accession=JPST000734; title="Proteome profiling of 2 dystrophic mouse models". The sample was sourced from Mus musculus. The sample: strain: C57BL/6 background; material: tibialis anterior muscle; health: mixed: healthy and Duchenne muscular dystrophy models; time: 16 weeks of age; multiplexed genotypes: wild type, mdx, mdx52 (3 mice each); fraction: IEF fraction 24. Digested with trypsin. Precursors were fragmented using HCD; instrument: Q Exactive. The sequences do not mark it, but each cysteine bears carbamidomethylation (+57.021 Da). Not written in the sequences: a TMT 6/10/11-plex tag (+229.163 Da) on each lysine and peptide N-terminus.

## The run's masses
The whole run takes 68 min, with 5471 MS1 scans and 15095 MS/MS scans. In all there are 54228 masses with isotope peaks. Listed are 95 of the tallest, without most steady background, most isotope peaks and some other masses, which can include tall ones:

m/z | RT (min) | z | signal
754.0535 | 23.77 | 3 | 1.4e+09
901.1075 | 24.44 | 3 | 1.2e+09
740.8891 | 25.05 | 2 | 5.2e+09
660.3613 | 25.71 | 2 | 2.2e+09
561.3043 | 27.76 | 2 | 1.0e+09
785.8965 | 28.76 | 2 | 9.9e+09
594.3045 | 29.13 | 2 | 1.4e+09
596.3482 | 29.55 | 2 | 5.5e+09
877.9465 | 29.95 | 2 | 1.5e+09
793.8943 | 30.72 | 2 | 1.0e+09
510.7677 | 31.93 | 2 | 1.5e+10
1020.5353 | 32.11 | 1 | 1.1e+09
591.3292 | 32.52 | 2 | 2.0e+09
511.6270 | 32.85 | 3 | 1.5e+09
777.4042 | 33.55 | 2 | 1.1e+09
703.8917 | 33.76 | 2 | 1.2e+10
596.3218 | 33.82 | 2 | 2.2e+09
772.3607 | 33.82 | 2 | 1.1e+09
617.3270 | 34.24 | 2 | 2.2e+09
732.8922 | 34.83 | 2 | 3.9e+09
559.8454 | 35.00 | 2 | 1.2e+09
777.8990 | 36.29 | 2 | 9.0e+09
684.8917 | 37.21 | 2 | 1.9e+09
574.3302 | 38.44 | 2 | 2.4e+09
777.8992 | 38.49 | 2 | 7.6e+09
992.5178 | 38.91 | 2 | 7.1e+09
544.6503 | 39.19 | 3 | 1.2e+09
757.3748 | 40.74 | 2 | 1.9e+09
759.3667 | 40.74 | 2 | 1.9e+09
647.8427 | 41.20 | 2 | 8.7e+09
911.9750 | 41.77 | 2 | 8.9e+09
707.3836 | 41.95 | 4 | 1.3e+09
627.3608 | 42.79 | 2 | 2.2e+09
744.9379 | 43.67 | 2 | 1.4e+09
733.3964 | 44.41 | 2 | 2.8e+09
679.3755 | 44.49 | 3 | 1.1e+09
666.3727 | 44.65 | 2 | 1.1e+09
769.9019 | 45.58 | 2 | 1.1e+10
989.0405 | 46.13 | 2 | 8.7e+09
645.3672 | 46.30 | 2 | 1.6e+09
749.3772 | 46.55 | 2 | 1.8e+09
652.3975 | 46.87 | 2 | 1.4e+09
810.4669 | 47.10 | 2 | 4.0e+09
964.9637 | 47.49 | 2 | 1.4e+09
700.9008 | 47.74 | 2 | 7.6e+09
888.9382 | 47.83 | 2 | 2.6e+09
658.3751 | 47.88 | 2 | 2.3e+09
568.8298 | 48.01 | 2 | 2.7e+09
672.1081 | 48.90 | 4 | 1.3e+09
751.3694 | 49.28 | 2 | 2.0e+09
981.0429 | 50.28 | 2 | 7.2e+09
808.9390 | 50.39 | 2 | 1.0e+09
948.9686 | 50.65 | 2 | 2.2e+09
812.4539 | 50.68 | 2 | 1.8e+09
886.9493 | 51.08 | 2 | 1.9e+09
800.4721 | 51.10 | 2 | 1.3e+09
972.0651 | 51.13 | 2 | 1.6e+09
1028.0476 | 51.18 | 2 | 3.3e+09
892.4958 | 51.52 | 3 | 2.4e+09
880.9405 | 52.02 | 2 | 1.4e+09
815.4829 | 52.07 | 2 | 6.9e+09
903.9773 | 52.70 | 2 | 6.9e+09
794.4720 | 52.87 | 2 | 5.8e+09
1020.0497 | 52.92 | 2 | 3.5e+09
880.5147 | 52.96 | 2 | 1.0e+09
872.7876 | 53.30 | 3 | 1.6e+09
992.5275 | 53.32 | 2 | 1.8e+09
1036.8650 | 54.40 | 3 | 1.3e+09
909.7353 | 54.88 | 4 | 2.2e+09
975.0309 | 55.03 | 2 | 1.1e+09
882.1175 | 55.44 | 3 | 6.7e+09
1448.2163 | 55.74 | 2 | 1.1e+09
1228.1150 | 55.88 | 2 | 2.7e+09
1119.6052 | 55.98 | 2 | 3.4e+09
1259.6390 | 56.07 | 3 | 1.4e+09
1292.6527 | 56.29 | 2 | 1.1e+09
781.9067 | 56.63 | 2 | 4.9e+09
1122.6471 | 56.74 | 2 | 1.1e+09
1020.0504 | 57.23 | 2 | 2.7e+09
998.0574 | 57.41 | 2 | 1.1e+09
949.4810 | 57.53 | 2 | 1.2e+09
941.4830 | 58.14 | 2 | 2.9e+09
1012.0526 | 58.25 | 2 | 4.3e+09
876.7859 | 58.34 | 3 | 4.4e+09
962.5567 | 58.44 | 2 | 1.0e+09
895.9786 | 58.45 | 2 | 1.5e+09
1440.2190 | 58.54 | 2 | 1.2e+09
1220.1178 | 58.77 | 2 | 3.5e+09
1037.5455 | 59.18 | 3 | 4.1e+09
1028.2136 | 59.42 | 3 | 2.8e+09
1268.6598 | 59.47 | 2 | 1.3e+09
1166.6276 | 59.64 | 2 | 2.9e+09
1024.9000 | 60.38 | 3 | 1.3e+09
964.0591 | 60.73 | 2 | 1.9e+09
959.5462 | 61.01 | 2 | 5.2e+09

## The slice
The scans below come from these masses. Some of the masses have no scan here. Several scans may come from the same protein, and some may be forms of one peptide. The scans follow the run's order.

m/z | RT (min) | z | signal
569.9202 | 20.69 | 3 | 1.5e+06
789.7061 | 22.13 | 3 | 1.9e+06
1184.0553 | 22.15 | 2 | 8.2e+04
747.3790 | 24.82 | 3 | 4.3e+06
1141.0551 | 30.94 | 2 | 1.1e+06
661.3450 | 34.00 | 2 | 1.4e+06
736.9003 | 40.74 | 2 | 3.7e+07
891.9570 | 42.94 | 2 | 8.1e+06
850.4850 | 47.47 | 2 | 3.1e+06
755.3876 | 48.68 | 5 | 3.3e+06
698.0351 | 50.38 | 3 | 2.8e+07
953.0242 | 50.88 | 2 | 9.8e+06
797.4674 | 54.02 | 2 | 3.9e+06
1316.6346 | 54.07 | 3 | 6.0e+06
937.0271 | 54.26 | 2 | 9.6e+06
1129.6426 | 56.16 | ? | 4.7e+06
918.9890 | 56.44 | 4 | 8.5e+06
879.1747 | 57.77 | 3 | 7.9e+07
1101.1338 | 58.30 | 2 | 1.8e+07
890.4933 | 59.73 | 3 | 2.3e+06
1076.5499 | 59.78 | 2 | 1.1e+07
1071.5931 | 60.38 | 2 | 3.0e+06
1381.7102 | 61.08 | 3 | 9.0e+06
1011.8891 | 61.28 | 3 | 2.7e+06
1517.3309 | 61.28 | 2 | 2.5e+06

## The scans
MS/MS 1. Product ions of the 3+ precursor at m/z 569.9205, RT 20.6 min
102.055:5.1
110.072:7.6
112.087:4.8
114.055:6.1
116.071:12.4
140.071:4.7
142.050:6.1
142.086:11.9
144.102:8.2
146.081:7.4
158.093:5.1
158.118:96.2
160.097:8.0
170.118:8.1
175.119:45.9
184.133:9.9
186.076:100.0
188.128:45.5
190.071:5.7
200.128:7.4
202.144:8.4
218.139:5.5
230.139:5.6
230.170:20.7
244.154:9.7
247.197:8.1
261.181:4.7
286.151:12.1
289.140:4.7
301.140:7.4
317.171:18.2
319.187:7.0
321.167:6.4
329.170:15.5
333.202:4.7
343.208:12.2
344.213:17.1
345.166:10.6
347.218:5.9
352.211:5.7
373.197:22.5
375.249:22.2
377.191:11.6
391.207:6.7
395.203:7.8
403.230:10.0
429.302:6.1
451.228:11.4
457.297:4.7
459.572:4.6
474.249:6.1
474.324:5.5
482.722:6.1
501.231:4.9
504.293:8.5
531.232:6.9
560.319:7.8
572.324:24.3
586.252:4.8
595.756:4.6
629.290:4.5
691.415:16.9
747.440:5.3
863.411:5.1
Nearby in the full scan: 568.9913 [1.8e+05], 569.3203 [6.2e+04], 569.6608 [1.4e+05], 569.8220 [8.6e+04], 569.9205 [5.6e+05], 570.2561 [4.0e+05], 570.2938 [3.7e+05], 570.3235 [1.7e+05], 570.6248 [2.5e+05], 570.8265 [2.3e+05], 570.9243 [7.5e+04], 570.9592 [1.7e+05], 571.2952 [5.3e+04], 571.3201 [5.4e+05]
First choice: NIDEHANEDVER and a calcium ion in place of two protons (+37.947 Da), position not fixed by the fragments 90%
From: Ras-related protein Rab-10 (Rab10, P61027)
Peak labels: 175.119 y1, 572.324 b3, 230.170 whole tag, 344.213 b1, 286.151 y2-H2O, 403.230 y3, 110.072 H immonium, 429.302 a2, 102.055 E immonium, 158.093 y1-NH3, 501.231 y4-NH3, 112.087 R-NH3 immonium, 457.297 b2, 595.756 b8^2

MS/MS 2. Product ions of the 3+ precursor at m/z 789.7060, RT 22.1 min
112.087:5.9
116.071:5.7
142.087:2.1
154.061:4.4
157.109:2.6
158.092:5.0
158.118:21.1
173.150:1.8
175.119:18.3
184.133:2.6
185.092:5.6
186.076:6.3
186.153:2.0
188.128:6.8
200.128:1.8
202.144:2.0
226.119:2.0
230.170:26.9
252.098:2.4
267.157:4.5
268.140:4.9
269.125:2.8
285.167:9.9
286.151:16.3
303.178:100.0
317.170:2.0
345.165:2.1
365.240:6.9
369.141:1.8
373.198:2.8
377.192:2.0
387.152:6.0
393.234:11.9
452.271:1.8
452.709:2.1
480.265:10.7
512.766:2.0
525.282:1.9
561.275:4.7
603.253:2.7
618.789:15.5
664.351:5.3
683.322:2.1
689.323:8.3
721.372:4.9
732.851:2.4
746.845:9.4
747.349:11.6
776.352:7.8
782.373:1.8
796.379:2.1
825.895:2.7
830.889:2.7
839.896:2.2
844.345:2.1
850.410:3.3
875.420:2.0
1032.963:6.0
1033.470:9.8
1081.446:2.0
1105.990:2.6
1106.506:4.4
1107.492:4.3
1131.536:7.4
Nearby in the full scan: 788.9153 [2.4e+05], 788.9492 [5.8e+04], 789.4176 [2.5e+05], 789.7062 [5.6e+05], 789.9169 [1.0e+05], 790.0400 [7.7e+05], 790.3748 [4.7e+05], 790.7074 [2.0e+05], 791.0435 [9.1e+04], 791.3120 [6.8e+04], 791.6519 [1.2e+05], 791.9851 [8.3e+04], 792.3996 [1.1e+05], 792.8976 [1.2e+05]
First choice: YSPSGERDDAGQVSPSSDQR 99%
From: Synemin (Synm, Q70IV5)
Peak labels: 303.178 y2, 230.170 whole tag, 175.119 y1, 286.151 y2-NH3, 618.789 b9^2, 393.234 b1, 747.349 b12^2 iso1, 480.265 b2, 285.167 y2-H2O, 1033.470 b18^2 iso1, 746.845 b12^2, 689.323 y6, 776.352 y7, 1131.536 y11, 365.240 a1, 1032.963 b18^2, 387.152 internal-PSSD, 112.087 R-NH3 immonium, 185.092 internal-SP, 664.351 b4, 158.092 y1-NH3, 721.372 b5, 561.275 b8^2, 850.410 b6, 830.889 b14-H2O^2, 157.109 y1-H2O, 839.896 b14^2, 345.165 y6^2, 796.379 b13^2, 875.420 y8, 452.271 a2

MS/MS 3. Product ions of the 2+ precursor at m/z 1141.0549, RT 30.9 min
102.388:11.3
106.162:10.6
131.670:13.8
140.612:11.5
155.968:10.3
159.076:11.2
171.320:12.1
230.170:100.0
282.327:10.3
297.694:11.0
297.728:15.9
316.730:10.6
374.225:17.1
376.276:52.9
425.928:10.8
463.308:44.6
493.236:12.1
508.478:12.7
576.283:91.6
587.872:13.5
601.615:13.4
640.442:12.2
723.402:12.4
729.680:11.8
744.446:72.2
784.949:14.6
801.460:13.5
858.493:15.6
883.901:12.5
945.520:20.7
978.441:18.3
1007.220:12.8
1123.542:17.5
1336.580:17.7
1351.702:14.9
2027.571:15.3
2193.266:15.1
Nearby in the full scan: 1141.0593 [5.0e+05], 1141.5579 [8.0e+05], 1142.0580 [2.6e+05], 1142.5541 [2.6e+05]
First choice: SGSDCLETQESGGPPSSK 99%
From: Serine/threonine-protein phosphatase 4 regulatory subunit 2 (Ppp4r2, Q0VGB7)
Peak labels: 230.170 whole tag, 576.283 b4, 744.446 y5, 376.276 y1, 463.308 y2, 945.520 y8, 978.441 b7, 1336.580 b10, 374.225 b2, 858.493 y7, 801.460 y6

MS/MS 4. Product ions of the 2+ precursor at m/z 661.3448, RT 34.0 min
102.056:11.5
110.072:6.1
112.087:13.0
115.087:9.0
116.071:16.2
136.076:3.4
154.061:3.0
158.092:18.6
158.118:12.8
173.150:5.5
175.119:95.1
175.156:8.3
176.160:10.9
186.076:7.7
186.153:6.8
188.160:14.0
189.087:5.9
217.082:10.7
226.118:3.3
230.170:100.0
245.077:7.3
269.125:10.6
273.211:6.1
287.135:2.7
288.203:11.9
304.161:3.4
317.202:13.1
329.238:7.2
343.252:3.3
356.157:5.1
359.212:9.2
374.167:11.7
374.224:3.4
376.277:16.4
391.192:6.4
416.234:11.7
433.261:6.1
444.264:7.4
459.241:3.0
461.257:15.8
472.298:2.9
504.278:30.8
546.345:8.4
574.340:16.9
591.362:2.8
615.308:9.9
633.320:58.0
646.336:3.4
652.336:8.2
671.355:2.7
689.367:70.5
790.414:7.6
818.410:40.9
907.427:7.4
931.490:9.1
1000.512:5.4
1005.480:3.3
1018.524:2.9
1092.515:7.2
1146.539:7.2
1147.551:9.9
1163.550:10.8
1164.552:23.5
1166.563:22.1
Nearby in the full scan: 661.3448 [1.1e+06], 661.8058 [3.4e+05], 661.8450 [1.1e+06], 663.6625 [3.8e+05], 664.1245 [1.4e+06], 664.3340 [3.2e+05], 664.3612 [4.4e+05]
First choice: SGSLDELSER 99%
From: Fibrinogen alpha chain (Fga, E9PV24)
Peak labels: 230.170 whole tag, 175.119 y1, 689.367 b5, 633.320 y5, 818.410 b6, 504.278 y4, 158.092 y1-NH3, 574.340 b4, 461.257 b3, 317.202 b1, 112.087 R-NH3 immonium, 374.167 y3-NH3, 102.056 E immonium, 217.082 internal-SE, 615.308 y5-H2O, 931.490 b7, 546.345 a4, 652.336 precursor-H2O^2, 790.414 a6, 245.077 internal-DE, 391.192 y3, 433.261 a3, 189.087 internal-SE-CO, 1000.512 b8-H2O, 304.161 y2, 374.224 b2, 1005.480 y9, 1018.524 b8, 287.135 y2-NH3, 671.355 b5-H2O

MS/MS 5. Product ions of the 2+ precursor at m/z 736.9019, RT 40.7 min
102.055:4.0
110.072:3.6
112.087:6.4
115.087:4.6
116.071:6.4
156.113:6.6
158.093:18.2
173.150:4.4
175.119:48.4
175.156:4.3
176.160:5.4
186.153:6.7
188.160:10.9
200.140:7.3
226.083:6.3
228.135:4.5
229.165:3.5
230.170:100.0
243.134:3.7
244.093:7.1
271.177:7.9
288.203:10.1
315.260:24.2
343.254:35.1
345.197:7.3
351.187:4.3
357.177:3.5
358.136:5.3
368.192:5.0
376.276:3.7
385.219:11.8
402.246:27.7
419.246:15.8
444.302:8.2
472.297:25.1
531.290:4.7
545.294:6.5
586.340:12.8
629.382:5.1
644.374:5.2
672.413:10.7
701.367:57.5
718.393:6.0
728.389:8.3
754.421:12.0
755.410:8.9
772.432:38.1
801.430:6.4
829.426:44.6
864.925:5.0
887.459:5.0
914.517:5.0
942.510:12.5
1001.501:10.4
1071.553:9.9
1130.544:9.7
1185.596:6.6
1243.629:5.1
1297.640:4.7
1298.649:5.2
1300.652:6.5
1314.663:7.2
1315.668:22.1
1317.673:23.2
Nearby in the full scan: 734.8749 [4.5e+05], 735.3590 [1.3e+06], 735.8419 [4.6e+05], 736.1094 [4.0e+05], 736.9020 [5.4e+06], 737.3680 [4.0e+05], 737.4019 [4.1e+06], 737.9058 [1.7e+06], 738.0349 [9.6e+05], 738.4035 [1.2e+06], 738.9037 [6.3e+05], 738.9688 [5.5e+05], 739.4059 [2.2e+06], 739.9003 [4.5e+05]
First choice: LENDQIENLR 99%
From: Methionine--tRNA ligase, cytoplasmic (Mars1, Q68FL6)
Peak labels: 230.170 whole tag, 701.367 b4, 175.119 y1, 829.426 b5, 772.432 y6, 343.254 b1, 402.246 y3, 472.297 b2, 315.260 a1, 158.093 y1-NH3, 586.340 b3, 942.510 b6, 754.421 y6-H2O, 385.219 y3-NH3, 1001.501 y8, 288.203 y2, 1071.553 b7, 1130.544 y9, 755.410 y6-NH3, 728.389 precursor-NH3^2, 444.302 a2, 271.177 y2-NH3, 200.140 internal-NL-CO, 244.093 internal-EN, 1185.596 b8, 112.087 R-NH3 immonium, 801.430 a5, 226.083 internal-EN-H2O, 358.136 internal-NDQ, 644.374 y5, 914.517 a6, 887.459 y7, 531.290 y4, 228.135 internal-NL, 102.055 E immonium, 243.134 internal-IE, 357.177 internal-DQI

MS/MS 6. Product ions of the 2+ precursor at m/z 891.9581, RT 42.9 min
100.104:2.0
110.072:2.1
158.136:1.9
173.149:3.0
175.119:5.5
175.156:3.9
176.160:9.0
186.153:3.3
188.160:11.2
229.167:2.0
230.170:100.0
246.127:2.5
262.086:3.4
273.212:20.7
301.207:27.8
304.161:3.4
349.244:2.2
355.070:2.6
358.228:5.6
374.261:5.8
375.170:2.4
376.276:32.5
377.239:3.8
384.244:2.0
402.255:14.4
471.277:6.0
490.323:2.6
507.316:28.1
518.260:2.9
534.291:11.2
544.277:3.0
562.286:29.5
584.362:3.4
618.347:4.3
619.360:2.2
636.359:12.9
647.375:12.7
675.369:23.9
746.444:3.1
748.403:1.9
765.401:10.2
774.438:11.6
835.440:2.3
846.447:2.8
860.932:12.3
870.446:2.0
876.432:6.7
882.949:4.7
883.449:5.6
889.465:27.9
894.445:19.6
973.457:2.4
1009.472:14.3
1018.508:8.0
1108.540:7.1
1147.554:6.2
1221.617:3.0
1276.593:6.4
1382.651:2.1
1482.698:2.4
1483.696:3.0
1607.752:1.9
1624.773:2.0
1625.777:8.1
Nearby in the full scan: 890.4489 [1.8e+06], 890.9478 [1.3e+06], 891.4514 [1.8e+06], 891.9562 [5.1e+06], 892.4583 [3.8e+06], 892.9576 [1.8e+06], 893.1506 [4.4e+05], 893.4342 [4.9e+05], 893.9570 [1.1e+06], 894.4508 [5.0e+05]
First choice: ATCLVDEEEMK 99%
From: Inter-alpha-trypsin inhibitor heavy chain H1 (Itih1, Q61702)
Peak labels: 230.170 whole tag, 376.276 y1, 562.286 b3, 507.316 y2, 889.465 b6, 301.207 b1, 675.369 b4, 273.212 a1, 894.445 y5, 402.255 b2, 1009.472 y6, 636.359 y3, 647.375 a4, 774.438 b5, 534.291 a3, 765.401 y4, 1018.508 b7, 1108.540 y7, 876.432 y5-H2O, 1276.593 b9, 1147.554 b8, 374.261 a2, 883.449 precursor-NH3^2, 882.949 precursor-H2O^2, 618.347 y3-H2O, 262.086 internal-TC, 746.444 a5, 1221.617 y8, 544.277 b3-H2O, 1483.696 y10 iso1, 1482.698 y10, 375.170 internal-TCL, 384.244 b2-H2O

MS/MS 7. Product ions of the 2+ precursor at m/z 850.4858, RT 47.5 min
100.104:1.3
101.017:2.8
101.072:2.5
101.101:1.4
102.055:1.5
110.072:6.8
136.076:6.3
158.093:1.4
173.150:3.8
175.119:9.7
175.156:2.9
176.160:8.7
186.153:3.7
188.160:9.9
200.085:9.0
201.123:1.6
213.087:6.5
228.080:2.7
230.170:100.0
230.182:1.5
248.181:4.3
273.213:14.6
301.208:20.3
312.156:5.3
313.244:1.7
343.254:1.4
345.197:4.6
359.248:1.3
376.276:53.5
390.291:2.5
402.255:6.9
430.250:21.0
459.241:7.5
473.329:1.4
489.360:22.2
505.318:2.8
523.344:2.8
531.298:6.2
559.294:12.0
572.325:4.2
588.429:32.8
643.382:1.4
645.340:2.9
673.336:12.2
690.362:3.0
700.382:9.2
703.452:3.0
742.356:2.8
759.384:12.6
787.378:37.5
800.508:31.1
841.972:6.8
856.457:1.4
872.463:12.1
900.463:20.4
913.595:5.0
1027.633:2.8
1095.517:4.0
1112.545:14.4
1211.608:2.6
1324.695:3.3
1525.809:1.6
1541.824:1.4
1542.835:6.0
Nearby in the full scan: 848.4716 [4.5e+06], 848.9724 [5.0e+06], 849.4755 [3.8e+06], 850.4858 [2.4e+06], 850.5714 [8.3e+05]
First choice: AEENNLPDVLK 99%
From: Prolyl 3-hydroxylase OGFOD1 (Ogfod1, Q3U0K8)
Peak labels: 230.170 whole tag, 376.276 y1, 787.378 b5, 588.429 y3, 800.508 y5, 489.360 y2, 430.250 b2, 900.463 b6, 301.208 b1, 273.213 a1, 1112.545 b8, 759.384 a5, 673.336 b4, 872.463 a6, 559.294 b3, 700.382 y10^2, 402.255 a2, 841.972 precursor-NH3^2, 213.087 internal-PD, 531.298 a3, 312.156 internal-PDV, 913.595 y6, 1095.517 b8-NH3, 1324.695 b10, 703.452 y4, 645.340 a4, 1027.633 y7, 505.318 y7-H2O^2, 1211.608 b9, 102.055 E immonium, 359.248 y1-NH3

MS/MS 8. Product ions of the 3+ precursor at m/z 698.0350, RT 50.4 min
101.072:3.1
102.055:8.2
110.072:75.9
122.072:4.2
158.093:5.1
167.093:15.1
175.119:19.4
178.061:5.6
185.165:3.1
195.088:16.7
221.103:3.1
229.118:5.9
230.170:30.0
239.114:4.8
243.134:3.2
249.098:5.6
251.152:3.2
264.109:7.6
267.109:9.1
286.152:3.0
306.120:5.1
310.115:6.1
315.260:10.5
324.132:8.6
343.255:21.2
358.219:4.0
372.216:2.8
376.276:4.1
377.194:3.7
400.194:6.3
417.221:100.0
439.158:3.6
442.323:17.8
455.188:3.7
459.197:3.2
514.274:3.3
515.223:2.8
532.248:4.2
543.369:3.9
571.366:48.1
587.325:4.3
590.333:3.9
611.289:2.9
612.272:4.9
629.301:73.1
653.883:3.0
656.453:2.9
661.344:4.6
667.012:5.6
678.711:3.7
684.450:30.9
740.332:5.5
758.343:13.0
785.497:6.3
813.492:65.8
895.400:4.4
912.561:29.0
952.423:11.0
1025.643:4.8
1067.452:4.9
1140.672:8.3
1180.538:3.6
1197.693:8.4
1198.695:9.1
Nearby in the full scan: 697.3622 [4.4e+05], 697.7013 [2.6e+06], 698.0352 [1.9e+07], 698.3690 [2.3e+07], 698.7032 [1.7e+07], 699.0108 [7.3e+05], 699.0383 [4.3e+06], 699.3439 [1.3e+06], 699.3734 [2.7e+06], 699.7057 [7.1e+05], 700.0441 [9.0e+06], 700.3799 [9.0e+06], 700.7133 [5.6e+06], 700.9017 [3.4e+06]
First choice: LVELEVLDGHEPDGGQR 99%
From: Acyl-coenzyme A thioesterase 2, mitochondrial (Acot2, Q9QYR9)
Peak labels: 417.221 y4, 110.072 H immonium, 629.301 y6, 813.492 b5, 571.366 b3, 684.450 b4, 230.170 whole tag, 912.561 b6, 343.255 b1, 175.119 y1, 442.323 b2, 195.088 internal-GH, 167.093 internal-GH-CO, 758.343 y7, 952.423 y9, 315.260 a1, 267.109 internal-HE, 1198.695 b9 iso1, 324.132 internal-GHE, 1197.693 b9, 1140.672 b8, 102.055 E immonium, 785.497 a5, 400.194 y4-NH3, 310.115 internal-DGH, 229.118 internal-VE, 249.098 internal-HE-H2O, 740.332 y7-H2O, 306.120 internal-GHE-H2O, 158.093 y1-NH3, 612.272 y6-NH3, 1067.452 y10, 1025.643 b7, 239.114 internal-HE-CO, 895.400 y8, 532.248 y5, 543.369 a3, 455.188 internal-PDGGQ, 439.158 internal-DGHE, 1180.538 y11, 243.134 internal-EL, 101.072 Q immonium, 286.152 y2-NH3, 611.289 y6-H2O, 656.453 a4, 515.223 y5-NH3

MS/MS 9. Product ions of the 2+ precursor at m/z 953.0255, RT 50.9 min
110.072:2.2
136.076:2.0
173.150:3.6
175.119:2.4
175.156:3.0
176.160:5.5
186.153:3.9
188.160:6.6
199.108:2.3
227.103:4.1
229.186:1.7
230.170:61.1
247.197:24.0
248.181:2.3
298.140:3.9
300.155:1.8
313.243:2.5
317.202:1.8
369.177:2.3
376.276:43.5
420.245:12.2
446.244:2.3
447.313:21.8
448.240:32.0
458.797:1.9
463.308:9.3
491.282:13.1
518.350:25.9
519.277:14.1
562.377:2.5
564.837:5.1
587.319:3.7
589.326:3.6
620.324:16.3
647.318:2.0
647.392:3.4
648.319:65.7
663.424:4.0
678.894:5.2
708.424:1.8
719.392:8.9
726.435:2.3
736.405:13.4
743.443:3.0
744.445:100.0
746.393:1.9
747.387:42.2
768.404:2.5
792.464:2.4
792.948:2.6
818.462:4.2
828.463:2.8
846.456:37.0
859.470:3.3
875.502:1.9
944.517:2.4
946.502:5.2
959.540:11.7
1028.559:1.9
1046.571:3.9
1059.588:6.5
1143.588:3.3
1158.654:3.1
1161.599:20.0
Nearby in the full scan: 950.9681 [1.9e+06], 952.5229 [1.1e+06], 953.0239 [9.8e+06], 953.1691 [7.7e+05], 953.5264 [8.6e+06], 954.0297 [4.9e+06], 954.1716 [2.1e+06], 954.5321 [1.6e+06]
First choice: W[+31.9898]AEVVLSDPEAAK 90%
From: Lysosomal acid glucosylceramidase (Gba1, P17439)
Peak labels: 744.445 y5, 648.319 b3, 230.170 whole tag, 376.276 y1, 747.387 b4, 846.456 b5, 448.240 b1, 518.350 y3, 447.313 y2, 1161.599 b8, 620.324 a3, 519.277 b2, 491.282 a2, 420.245 a1, 959.540 b6, 719.392 a4, 1059.588 y8, 946.502 y7, 818.462 a5, 227.103 internal-PE, 1046.571 b7, 298.140 internal-PEA, 647.392 y4, 1143.588 b8-H2O, 859.470 y6, 1158.654 y9, 944.517 precursor-NH3^2, 199.108 internal-PE-CO, 369.177 internal-PEAA, 726.435 y5-H2O, 1028.559 b7-H2O, 300.155 internal-AEV

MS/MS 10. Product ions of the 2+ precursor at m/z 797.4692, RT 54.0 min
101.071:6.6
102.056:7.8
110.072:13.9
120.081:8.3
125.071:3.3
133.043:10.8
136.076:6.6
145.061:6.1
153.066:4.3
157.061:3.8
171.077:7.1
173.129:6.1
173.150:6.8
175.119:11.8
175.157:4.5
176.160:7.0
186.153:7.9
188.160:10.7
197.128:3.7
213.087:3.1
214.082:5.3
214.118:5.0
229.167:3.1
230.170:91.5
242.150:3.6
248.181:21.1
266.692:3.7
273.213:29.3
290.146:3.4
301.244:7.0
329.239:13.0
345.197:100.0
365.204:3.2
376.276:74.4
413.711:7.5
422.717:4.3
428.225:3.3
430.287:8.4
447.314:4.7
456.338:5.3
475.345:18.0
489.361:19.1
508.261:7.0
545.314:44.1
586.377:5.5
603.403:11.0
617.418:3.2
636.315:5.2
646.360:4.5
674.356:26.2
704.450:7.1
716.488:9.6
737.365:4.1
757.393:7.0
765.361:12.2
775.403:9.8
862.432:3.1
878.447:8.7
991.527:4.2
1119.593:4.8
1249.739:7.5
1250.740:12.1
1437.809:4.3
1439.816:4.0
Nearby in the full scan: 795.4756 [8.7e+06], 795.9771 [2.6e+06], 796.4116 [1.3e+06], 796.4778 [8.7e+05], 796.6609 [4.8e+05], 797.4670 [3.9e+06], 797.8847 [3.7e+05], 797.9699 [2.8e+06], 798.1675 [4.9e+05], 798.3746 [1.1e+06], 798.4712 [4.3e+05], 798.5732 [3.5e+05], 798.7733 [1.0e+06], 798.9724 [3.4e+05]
First choice: DYQELLQVK 99%
From: Synemin (Synm, Q70IV5)
Peak labels: 345.197 b1, 230.170 whole tag, 376.276 y1, 475.345 y2, 765.361 b4, 603.403 y3, 716.488 y4, 878.447 b5, 102.056 E immonium, 1249.739 y8, 508.261 b2, 136.076 Y immonium, 101.071 Q immonium, 586.377 y3-NH3, 636.315 b3, 1119.593 b7, 991.527 b6, 737.365 a4

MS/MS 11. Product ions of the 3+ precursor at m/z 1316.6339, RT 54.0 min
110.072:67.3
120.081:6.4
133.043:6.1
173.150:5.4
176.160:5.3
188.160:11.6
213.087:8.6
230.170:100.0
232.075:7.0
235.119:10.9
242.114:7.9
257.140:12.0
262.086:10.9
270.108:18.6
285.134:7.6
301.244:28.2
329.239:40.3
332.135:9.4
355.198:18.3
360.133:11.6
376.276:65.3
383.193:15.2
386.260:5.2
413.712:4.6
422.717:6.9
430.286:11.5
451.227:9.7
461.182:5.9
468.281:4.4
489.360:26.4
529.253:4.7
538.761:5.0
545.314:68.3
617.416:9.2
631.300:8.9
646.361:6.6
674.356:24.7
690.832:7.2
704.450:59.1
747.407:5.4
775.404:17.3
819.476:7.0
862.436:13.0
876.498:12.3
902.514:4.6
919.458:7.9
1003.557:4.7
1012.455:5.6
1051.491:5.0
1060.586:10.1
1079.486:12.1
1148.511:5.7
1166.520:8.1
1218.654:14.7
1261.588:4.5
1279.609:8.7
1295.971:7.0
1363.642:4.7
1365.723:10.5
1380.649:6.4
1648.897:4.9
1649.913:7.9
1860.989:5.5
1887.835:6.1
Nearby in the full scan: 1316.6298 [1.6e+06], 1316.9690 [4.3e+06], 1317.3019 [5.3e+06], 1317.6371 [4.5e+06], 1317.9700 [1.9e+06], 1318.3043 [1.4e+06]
First choice: VTDETSGCSLTCAQFHPDGLIFGTGTM[+15.9949]DSQIK 99%
From: Pre-mRNA-processing factor 19 (Prpf19, Q99KP6)
Peak labels: 230.170 whole tag, 545.314 b3, 110.072 H immonium, 376.276 y1, 704.450 y4, 329.239 b1, 301.244 a1, 489.360 y2, 674.356 b4, 270.108 internal-PDG, 775.404 b5, 383.193 internal-PDGL, 1218.654 y10-CH4SO, 862.436 b6, 1079.486 b8, 257.140 internal-FH-CO, 360.133 internal-CAQ, 430.286 b2, 262.086 internal-TC, 235.119 internal-HP, 1365.723 y11-CH4SO, 1060.586 y8-CH4SO, 617.416 y3, 1279.609 b10, 213.087 internal-PD, 1166.520 b9, 919.458 b7, 285.134 internal-FH, 819.476 y5, 232.075 internal-CA, 646.361 a4, 120.081 F immonium, 1380.649 b11, 133.043 C(cam) immonium, 461.182 internal-TCAQ, 1148.511 b9-H2O, 1012.455 b16^2, 1860.989 y16-CH4SO, 747.407 a5, 1051.491 a8, 1003.557 y7-CH4SO, 902.514 y6-CH4SO, 1261.588 b10-H2O

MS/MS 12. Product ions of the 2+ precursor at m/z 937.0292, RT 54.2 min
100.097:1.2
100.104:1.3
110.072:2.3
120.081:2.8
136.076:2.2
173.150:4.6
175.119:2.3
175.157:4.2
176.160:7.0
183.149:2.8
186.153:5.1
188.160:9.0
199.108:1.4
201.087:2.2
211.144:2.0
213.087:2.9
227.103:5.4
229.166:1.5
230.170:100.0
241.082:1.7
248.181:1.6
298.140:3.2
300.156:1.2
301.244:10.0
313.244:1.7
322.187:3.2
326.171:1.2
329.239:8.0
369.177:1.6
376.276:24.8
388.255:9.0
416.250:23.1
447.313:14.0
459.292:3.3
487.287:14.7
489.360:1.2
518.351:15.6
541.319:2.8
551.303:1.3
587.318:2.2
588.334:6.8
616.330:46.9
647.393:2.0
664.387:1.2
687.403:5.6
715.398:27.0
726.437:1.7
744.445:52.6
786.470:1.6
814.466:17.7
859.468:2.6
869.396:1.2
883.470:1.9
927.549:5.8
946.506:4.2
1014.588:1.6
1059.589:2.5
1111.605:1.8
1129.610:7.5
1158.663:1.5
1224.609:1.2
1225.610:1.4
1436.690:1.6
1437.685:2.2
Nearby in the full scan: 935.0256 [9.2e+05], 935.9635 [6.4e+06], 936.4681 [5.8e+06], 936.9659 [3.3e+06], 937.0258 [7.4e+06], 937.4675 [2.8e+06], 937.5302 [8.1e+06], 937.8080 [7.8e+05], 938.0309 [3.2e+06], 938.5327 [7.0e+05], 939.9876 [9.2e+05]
Compared with scan 9, this peptide measures about 31.99 Da lighter. The peaks in common include scan 9's y2, y3, y4, y5, y6, y7, y8 and y9. Shifted by that mass: that scan's b1 to 416.250, b2 to 487.287, b3 to 616.330, b4 to 715.398, b5 to 814.466.
First choice: WAEVVLSDPEAAK 99%
From: Lysosomal acid glucosylceramidase (Gba1, P17439)
Peak labels: 230.170 whole tag, 744.445 y5, 616.330 b3, 715.398 b4, 376.276 y1, 416.250 b1, 814.466 b5, 518.351 y3, 487.287 b2, 447.313 y2, 388.255 a1, 1129.610 b8, 588.334 a3, 927.549 b6, 687.403 a4, 227.103 internal-PE, 946.506 y7, 459.292 a2, 298.140 internal-PEA, 213.087 internal-DP, 859.468 y6, 1059.589 y8, 201.087 internal-AE, 647.393 y4, 1111.605 b8-H2O, 726.437 y5-H2O, 369.177 internal-PEAA, 786.470 a5, 1014.588 b7, 1158.663 y9, 199.108 internal-PE-CO, 300.156 internal-AEV

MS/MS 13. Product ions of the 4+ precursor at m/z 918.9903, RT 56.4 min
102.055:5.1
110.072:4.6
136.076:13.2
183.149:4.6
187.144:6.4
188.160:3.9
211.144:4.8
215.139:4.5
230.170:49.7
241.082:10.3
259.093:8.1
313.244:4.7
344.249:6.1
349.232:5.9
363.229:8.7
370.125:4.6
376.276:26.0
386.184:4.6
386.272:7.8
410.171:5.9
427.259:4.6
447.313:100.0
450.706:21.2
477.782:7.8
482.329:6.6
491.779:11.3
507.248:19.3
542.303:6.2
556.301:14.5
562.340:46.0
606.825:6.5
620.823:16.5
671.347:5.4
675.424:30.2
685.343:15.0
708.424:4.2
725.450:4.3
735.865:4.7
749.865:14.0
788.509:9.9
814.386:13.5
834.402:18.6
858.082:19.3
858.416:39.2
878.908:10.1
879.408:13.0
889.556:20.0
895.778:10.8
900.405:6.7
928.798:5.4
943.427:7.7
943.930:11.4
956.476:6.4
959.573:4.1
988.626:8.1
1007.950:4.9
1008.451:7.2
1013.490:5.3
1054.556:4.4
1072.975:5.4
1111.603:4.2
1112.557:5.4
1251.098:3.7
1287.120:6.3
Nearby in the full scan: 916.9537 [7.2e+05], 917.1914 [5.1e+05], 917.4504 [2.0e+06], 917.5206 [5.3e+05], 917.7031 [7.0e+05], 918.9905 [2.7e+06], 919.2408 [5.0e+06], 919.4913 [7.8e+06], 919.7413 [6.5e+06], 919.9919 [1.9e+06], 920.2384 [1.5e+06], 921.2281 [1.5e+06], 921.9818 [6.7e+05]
First choice: RLPEQEEEEEEEEEEKALVTLLDAK 99%
From: Protein phosphatase 1F (Ppm1f, Q8CGA0)
Peak labels: 447.313 y2, 230.170 whole tag, 562.340 y3, 858.416 b17^3 iso1, 675.424 y4, 376.276 y1, 889.556 y6, 858.082 b17^3, 834.402 b16^3, 620.823 b8^2, 685.343 b9^2, 556.301 b7^2, 749.865 b10^2, 814.386 b11^2, 879.408 b12^2 iso1, 943.930 b13^2 iso1, 491.779 b6^2, 895.778 b18^3, 241.082 internal-EE-H2O, 878.908 b12^2, 788.509 y5, 363.229 b4^2, 988.626 y7, 259.093 internal-EE, 386.272 b1, 943.427 b13^2, 1008.451 b14^2 iso1, 482.329 b2-NH3, 187.144 internal-TL-CO, 928.798 b19^3, 102.055 E immonium, 1007.950 b14^2, 211.144 internal-LP, 427.259 b5^2, 183.149 internal-LP-CO, 215.139 internal-TL, 725.450 b4, 1111.603 b7, 708.424 b4-NH3, 1251.098 b16^2

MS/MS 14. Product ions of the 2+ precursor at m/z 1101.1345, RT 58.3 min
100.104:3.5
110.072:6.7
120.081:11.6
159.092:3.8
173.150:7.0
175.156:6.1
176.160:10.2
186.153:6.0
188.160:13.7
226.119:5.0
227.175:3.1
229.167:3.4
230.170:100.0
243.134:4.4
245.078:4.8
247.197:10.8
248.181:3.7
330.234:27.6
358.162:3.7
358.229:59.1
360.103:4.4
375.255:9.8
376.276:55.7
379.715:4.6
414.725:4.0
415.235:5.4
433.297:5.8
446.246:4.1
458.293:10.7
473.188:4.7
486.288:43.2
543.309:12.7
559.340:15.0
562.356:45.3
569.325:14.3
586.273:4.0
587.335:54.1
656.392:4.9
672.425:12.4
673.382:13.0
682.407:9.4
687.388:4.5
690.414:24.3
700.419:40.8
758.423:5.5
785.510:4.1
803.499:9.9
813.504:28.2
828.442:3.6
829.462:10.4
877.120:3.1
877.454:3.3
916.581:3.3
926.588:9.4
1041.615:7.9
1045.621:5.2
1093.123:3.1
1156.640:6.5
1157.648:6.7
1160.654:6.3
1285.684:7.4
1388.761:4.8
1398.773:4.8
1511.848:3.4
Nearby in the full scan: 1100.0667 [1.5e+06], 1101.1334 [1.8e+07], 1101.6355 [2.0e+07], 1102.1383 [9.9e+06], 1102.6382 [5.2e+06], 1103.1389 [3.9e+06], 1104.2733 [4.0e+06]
First choice: QQTIILDDELIQWK 99%
From: Signal transducer and activator of transcription 5A (Stat5a, P42230) (or a close relative)
Peak labels: 230.170 whole tag, 358.229 b1, 376.276 y1, 587.335 b3, 562.356 y2, 486.288 b2, 700.419 b4, 813.504 b5, 330.234 a1, 690.414 y3, 559.340 a3, 569.325 b3-H2O, 673.382 y3-NH3, 672.425 a4, 458.293 a2, 803.499 y4, 682.407 b4-H2O, 926.588 b6, 1041.615 b7, 1285.684 b9, 1157.648 b8 iso1, 1156.640 b8, 1160.654 y7, 1045.621 y6, 245.078 internal-DE, 1388.761 y9, 1398.773 b10, 473.188 internal-LDDE, 243.134 internal-EL, 360.103 internal-DDE, 785.510 a5, 159.092 W immonium, 358.162 internal-DEL, 1511.848 b11, 916.581 y5, 227.175 internal-II

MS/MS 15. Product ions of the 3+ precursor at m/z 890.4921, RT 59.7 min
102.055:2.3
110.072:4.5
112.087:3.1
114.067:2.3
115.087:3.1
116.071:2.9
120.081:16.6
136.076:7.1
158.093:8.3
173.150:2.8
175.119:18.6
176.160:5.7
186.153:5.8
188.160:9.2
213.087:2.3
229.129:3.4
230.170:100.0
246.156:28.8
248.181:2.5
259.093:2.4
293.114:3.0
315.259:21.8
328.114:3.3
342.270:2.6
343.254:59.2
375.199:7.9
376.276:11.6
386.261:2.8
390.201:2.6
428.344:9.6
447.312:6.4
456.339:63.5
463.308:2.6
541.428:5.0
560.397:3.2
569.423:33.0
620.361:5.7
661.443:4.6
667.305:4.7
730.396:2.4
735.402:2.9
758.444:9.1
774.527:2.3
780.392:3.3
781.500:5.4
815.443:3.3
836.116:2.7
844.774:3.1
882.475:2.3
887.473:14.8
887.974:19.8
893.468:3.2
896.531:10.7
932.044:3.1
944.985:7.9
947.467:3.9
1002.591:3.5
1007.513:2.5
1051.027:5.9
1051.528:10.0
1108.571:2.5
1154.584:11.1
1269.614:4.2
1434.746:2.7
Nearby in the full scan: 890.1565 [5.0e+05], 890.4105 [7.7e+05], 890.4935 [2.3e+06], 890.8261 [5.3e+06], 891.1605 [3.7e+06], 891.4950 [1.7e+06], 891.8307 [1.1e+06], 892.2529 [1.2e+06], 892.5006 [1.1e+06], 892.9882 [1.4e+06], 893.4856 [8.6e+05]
First choice: LLLPDDFKDFNLLYEEAR 99%
From: BTB/POZ domain-containing protein KCTD15 (Kctd15, Q8K0E1)
Peak labels: 230.170 whole tag, 456.339 b2, 343.254 b1, 569.423 b3, 246.156 y2, 315.259 a1, 887.974 y12^2 iso1, 175.119 y1, 120.081 F immonium, 887.473 y12^2, 1154.584 y9, 896.531 b6, 1051.528 y15^2 iso1, 428.344 a2, 758.444 b9^2, 158.093 y1-NH3, 944.985 y13^2, 375.199 y3, 136.076 Y immonium, 1051.027 y15^2, 620.361 internal-DFK, 781.500 b5, 541.428 a3, 667.305 y5, 1269.614 y10, 947.467 internal-PDDFKD, 229.129 y2-NH3, 328.114 internal-PDD, 780.392 y6, 893.468 y7, 112.087 R-NH3 immonium, 293.114 internal-YE, 1007.513 y8, 259.093 internal-EE, 102.055 E immonium, 213.087 internal-PD

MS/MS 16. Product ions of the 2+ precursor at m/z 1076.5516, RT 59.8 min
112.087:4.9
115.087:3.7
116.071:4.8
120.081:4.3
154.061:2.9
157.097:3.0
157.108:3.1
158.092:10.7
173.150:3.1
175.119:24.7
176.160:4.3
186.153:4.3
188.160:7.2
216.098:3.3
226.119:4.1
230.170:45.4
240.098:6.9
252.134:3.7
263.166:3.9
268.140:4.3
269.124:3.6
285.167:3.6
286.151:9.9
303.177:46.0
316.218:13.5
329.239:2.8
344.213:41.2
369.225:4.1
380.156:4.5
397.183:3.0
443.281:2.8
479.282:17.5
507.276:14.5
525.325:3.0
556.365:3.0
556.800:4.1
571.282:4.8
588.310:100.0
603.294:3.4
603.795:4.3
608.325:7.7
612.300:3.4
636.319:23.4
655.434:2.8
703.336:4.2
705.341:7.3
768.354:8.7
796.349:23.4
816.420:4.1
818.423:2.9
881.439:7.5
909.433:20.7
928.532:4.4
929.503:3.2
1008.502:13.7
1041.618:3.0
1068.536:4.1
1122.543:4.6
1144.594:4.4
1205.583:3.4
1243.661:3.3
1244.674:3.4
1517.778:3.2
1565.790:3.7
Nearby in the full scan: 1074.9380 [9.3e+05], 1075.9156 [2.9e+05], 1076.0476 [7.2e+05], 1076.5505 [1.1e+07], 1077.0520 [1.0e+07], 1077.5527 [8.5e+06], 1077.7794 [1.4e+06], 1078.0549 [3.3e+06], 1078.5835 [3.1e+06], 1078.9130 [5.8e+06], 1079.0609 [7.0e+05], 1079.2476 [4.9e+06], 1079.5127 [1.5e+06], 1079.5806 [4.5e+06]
First choice: NYECLVNTLLDGVEQR 99%
From: Proteasome activator complex subunit 4 (Psme4, Q5SSW2)
Peak labels: 588.310 y5, 303.177 y2, 230.170 whole tag, 344.213 b1, 175.119 y1, 636.319 b3, 796.349 b4, 909.433 b5, 479.282 a2, 507.276 b2, 1008.502 b6, 316.218 a1, 158.092 y1-NH3, 286.151 y2-NH3, 768.354 a4, 608.325 a3, 881.439 a5, 112.087 R-NH3 immonium, 571.282 y5-NH3, 1122.543 b7, 1144.594 y10, 703.336 y6, 816.420 y7, 285.167 y2-H2O, 1205.583 b8-H2O, 1244.674 y11 iso1, 216.098 internal-NT, 1243.661 y11, 929.503 y8, 157.108 y1-H2O, 157.097 internal-GV

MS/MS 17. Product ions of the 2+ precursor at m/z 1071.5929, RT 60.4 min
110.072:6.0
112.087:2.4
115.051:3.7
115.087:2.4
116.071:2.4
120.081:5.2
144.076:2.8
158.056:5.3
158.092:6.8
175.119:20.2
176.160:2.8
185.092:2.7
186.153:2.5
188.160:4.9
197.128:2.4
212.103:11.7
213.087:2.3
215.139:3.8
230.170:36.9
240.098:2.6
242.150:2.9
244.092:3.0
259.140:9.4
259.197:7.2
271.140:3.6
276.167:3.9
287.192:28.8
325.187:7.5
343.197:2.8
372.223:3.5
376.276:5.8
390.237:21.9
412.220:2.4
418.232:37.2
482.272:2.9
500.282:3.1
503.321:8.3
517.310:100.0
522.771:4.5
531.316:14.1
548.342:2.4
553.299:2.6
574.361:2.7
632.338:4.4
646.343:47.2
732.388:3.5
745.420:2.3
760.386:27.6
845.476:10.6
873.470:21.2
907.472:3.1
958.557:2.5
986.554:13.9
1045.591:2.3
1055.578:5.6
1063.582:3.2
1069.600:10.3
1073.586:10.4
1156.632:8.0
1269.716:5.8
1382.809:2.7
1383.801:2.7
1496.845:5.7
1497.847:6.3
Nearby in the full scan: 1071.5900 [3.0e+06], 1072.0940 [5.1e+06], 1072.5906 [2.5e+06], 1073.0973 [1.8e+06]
First choice: GMIDNLLSPNLIDGALTR 99%
From: Glia-derived nexin (Serpine2, Q07235)
Peak labels: 517.310 y5, 646.343 b4, 418.232 b2, 230.170 whole tag, 287.192 b1, 760.386 b5, 390.237 a2, 873.470 b6, 175.119 y1, 531.316 b3, 986.554 b7, 212.103 internal-PN, 845.476 a6, 1073.586 b8, 1069.600 y10, 259.140 y2-NH3, 503.321 a3, 1156.632 y11, 325.187 internal-PNL, 259.197 a1, 158.092 y1-NH3, 1497.847 y14 iso1, 1269.716 y12, 1496.845 y14, 1055.578 b8-H2O, 632.338 y6, 276.167 y2, 215.139 internal-LT, 372.223 y3-NH3, 732.388 a5, 500.282 y5-NH3, 244.092 internal-DGA, 242.150 internal-GAL, 343.197 internal-GALT, 185.092 internal-SP, 1383.801 y13 iso1, 1382.809 y13, 553.299 internal-PNLID, 958.557 a7, 197.128 internal-LT-H2O, 112.087 R-NH3 immonium, 412.220 internal-LSPN, 1045.591 a8, 745.420 y7

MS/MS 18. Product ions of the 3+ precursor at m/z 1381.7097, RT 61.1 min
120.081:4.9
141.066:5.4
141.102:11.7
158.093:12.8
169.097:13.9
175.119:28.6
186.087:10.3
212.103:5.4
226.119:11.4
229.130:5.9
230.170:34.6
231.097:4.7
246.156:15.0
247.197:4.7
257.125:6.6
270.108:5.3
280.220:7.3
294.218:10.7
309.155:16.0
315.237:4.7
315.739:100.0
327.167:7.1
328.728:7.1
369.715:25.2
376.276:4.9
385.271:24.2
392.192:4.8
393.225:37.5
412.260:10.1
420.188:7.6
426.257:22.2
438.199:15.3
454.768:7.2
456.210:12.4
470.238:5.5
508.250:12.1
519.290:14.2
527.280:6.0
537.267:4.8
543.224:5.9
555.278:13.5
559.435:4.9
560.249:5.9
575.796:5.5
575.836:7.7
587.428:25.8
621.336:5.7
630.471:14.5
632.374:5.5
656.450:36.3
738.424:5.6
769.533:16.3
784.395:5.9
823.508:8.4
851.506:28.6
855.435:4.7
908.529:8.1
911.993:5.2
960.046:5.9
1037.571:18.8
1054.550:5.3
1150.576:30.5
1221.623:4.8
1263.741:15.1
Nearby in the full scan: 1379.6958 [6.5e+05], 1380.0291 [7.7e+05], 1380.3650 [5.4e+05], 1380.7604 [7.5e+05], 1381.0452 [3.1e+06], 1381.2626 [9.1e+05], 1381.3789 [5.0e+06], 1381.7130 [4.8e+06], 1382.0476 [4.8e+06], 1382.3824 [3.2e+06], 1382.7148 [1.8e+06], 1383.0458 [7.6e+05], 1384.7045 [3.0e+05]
First choice: none found

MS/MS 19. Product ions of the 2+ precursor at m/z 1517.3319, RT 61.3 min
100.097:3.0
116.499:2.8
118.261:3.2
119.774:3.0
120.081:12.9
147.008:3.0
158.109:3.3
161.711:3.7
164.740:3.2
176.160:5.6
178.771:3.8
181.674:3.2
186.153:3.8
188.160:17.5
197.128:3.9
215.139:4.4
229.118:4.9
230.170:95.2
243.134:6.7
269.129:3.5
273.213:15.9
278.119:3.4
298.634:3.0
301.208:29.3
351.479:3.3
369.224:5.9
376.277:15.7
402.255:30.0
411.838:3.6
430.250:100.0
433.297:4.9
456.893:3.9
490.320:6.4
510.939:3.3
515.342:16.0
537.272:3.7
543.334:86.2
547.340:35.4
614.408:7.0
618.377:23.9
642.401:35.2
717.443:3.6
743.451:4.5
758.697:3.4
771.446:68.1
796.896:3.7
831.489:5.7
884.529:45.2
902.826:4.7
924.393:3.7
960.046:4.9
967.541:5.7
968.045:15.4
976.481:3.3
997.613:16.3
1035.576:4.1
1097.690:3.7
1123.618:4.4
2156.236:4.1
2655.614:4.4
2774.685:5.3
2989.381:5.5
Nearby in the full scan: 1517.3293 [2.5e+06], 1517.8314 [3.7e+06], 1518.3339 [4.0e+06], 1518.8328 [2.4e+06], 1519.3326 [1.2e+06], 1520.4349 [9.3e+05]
First choice: AELVEIIVETEAQTGVSGFNVAGGGK 99%
From: Periaxin (Prx, O55103)
Peak labels: 430.250 b2, 230.170 whole tag, 543.334 b3, 771.446 b5, 884.529 b6, 547.340 y4, 642.401 b4, 402.255 a2, 301.208 b1, 618.377 y5, 997.613 b7, 515.342 a3, 273.213 a1, 376.277 y1, 120.081 F immonium, 614.408 a4, 243.134 internal-EL, 490.320 y3, 831.489 y7, 229.118 internal-VE, 433.297 y2, 743.451 a5, 215.139 internal-EL-CO, 1035.576 y9, 717.443 y6

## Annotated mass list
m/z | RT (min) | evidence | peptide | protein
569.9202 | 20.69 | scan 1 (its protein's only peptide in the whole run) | NIDEHANEDVER with a calcium ion in place of two protons (+37.947 Da); the site is not settled | Rab10 (rests on one peptide)
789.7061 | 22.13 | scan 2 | YSPSGERDDAGQVSPSSDQR | Synm
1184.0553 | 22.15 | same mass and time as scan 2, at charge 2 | YSPSGERDDAGQVSPSSDQR | Synm
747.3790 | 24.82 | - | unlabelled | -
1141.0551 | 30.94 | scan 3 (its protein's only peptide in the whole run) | SGSDCLETQESGGPPSSK | Ppp4r2 (rests on one peptide)
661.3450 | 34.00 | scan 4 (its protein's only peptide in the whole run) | SGSLDELSER | Fga (rests on one peptide)
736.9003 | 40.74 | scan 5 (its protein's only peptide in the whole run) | LENDQIENLR | Mars1 (rests on one peptide)
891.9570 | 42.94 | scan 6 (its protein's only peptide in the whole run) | ATCLVDEEEMK | Itih1 (rests on one peptide)
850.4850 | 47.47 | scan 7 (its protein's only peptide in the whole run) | AEENNLPDVLK | Ogfod1 (rests on one peptide)
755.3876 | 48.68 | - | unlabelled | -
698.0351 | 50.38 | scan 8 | LVELEVLDGHEPDGGQR | Acot2
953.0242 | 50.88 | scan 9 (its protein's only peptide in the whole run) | W[+31.9898]AEVVLSDPEAAK | Gba1 (rests on one peptide)
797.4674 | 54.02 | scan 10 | DYQELLQVK | Synm
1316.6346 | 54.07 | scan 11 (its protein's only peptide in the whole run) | VTDETSGCSLTCAQFHPDGLIFGTGTM[+15.9949]DSQIK | Prpf19 (rests on one peptide)
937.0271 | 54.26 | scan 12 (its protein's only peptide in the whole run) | WAEVVLSDPEAAK | Gba1 (rests on one peptide)
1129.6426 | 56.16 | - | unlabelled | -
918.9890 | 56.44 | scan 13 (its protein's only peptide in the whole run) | RLPEQEEEEEEEEEEKALVTLLDAK | Ppm1f (rests on one peptide)
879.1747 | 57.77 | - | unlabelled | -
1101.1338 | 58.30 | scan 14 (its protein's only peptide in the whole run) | QQTIILDDELIQWK | Stat5a (or a close relative) (rests on one peptide)
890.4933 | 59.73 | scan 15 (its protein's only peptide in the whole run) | LLLPDDFKDFNLLYEEAR | Kctd15 (rests on one peptide)
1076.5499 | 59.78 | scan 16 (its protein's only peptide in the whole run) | NYECLVNTLLDGVEQR | Psme4 (rests on one peptide)
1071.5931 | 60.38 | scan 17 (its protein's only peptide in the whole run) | GMIDNLLSPNLIDGALTR | Serpine2 (rests on one peptide)
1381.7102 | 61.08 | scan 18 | unlabelled | -
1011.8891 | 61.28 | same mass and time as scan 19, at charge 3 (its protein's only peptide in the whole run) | AELVEIIVETEAQTGVSGFNVAGGGK | Prx (rests on one peptide)
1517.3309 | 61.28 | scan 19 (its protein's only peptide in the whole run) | AELVEIIVETEAQTGVSGFNVAGGGK | Prx (rests on one peptide)

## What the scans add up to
- Scans 2 and 10: 2 peptides of Synemin (Synm, Q70IV5). These scans cover residues 293-301 and 1074-1093 of its 1561 residues.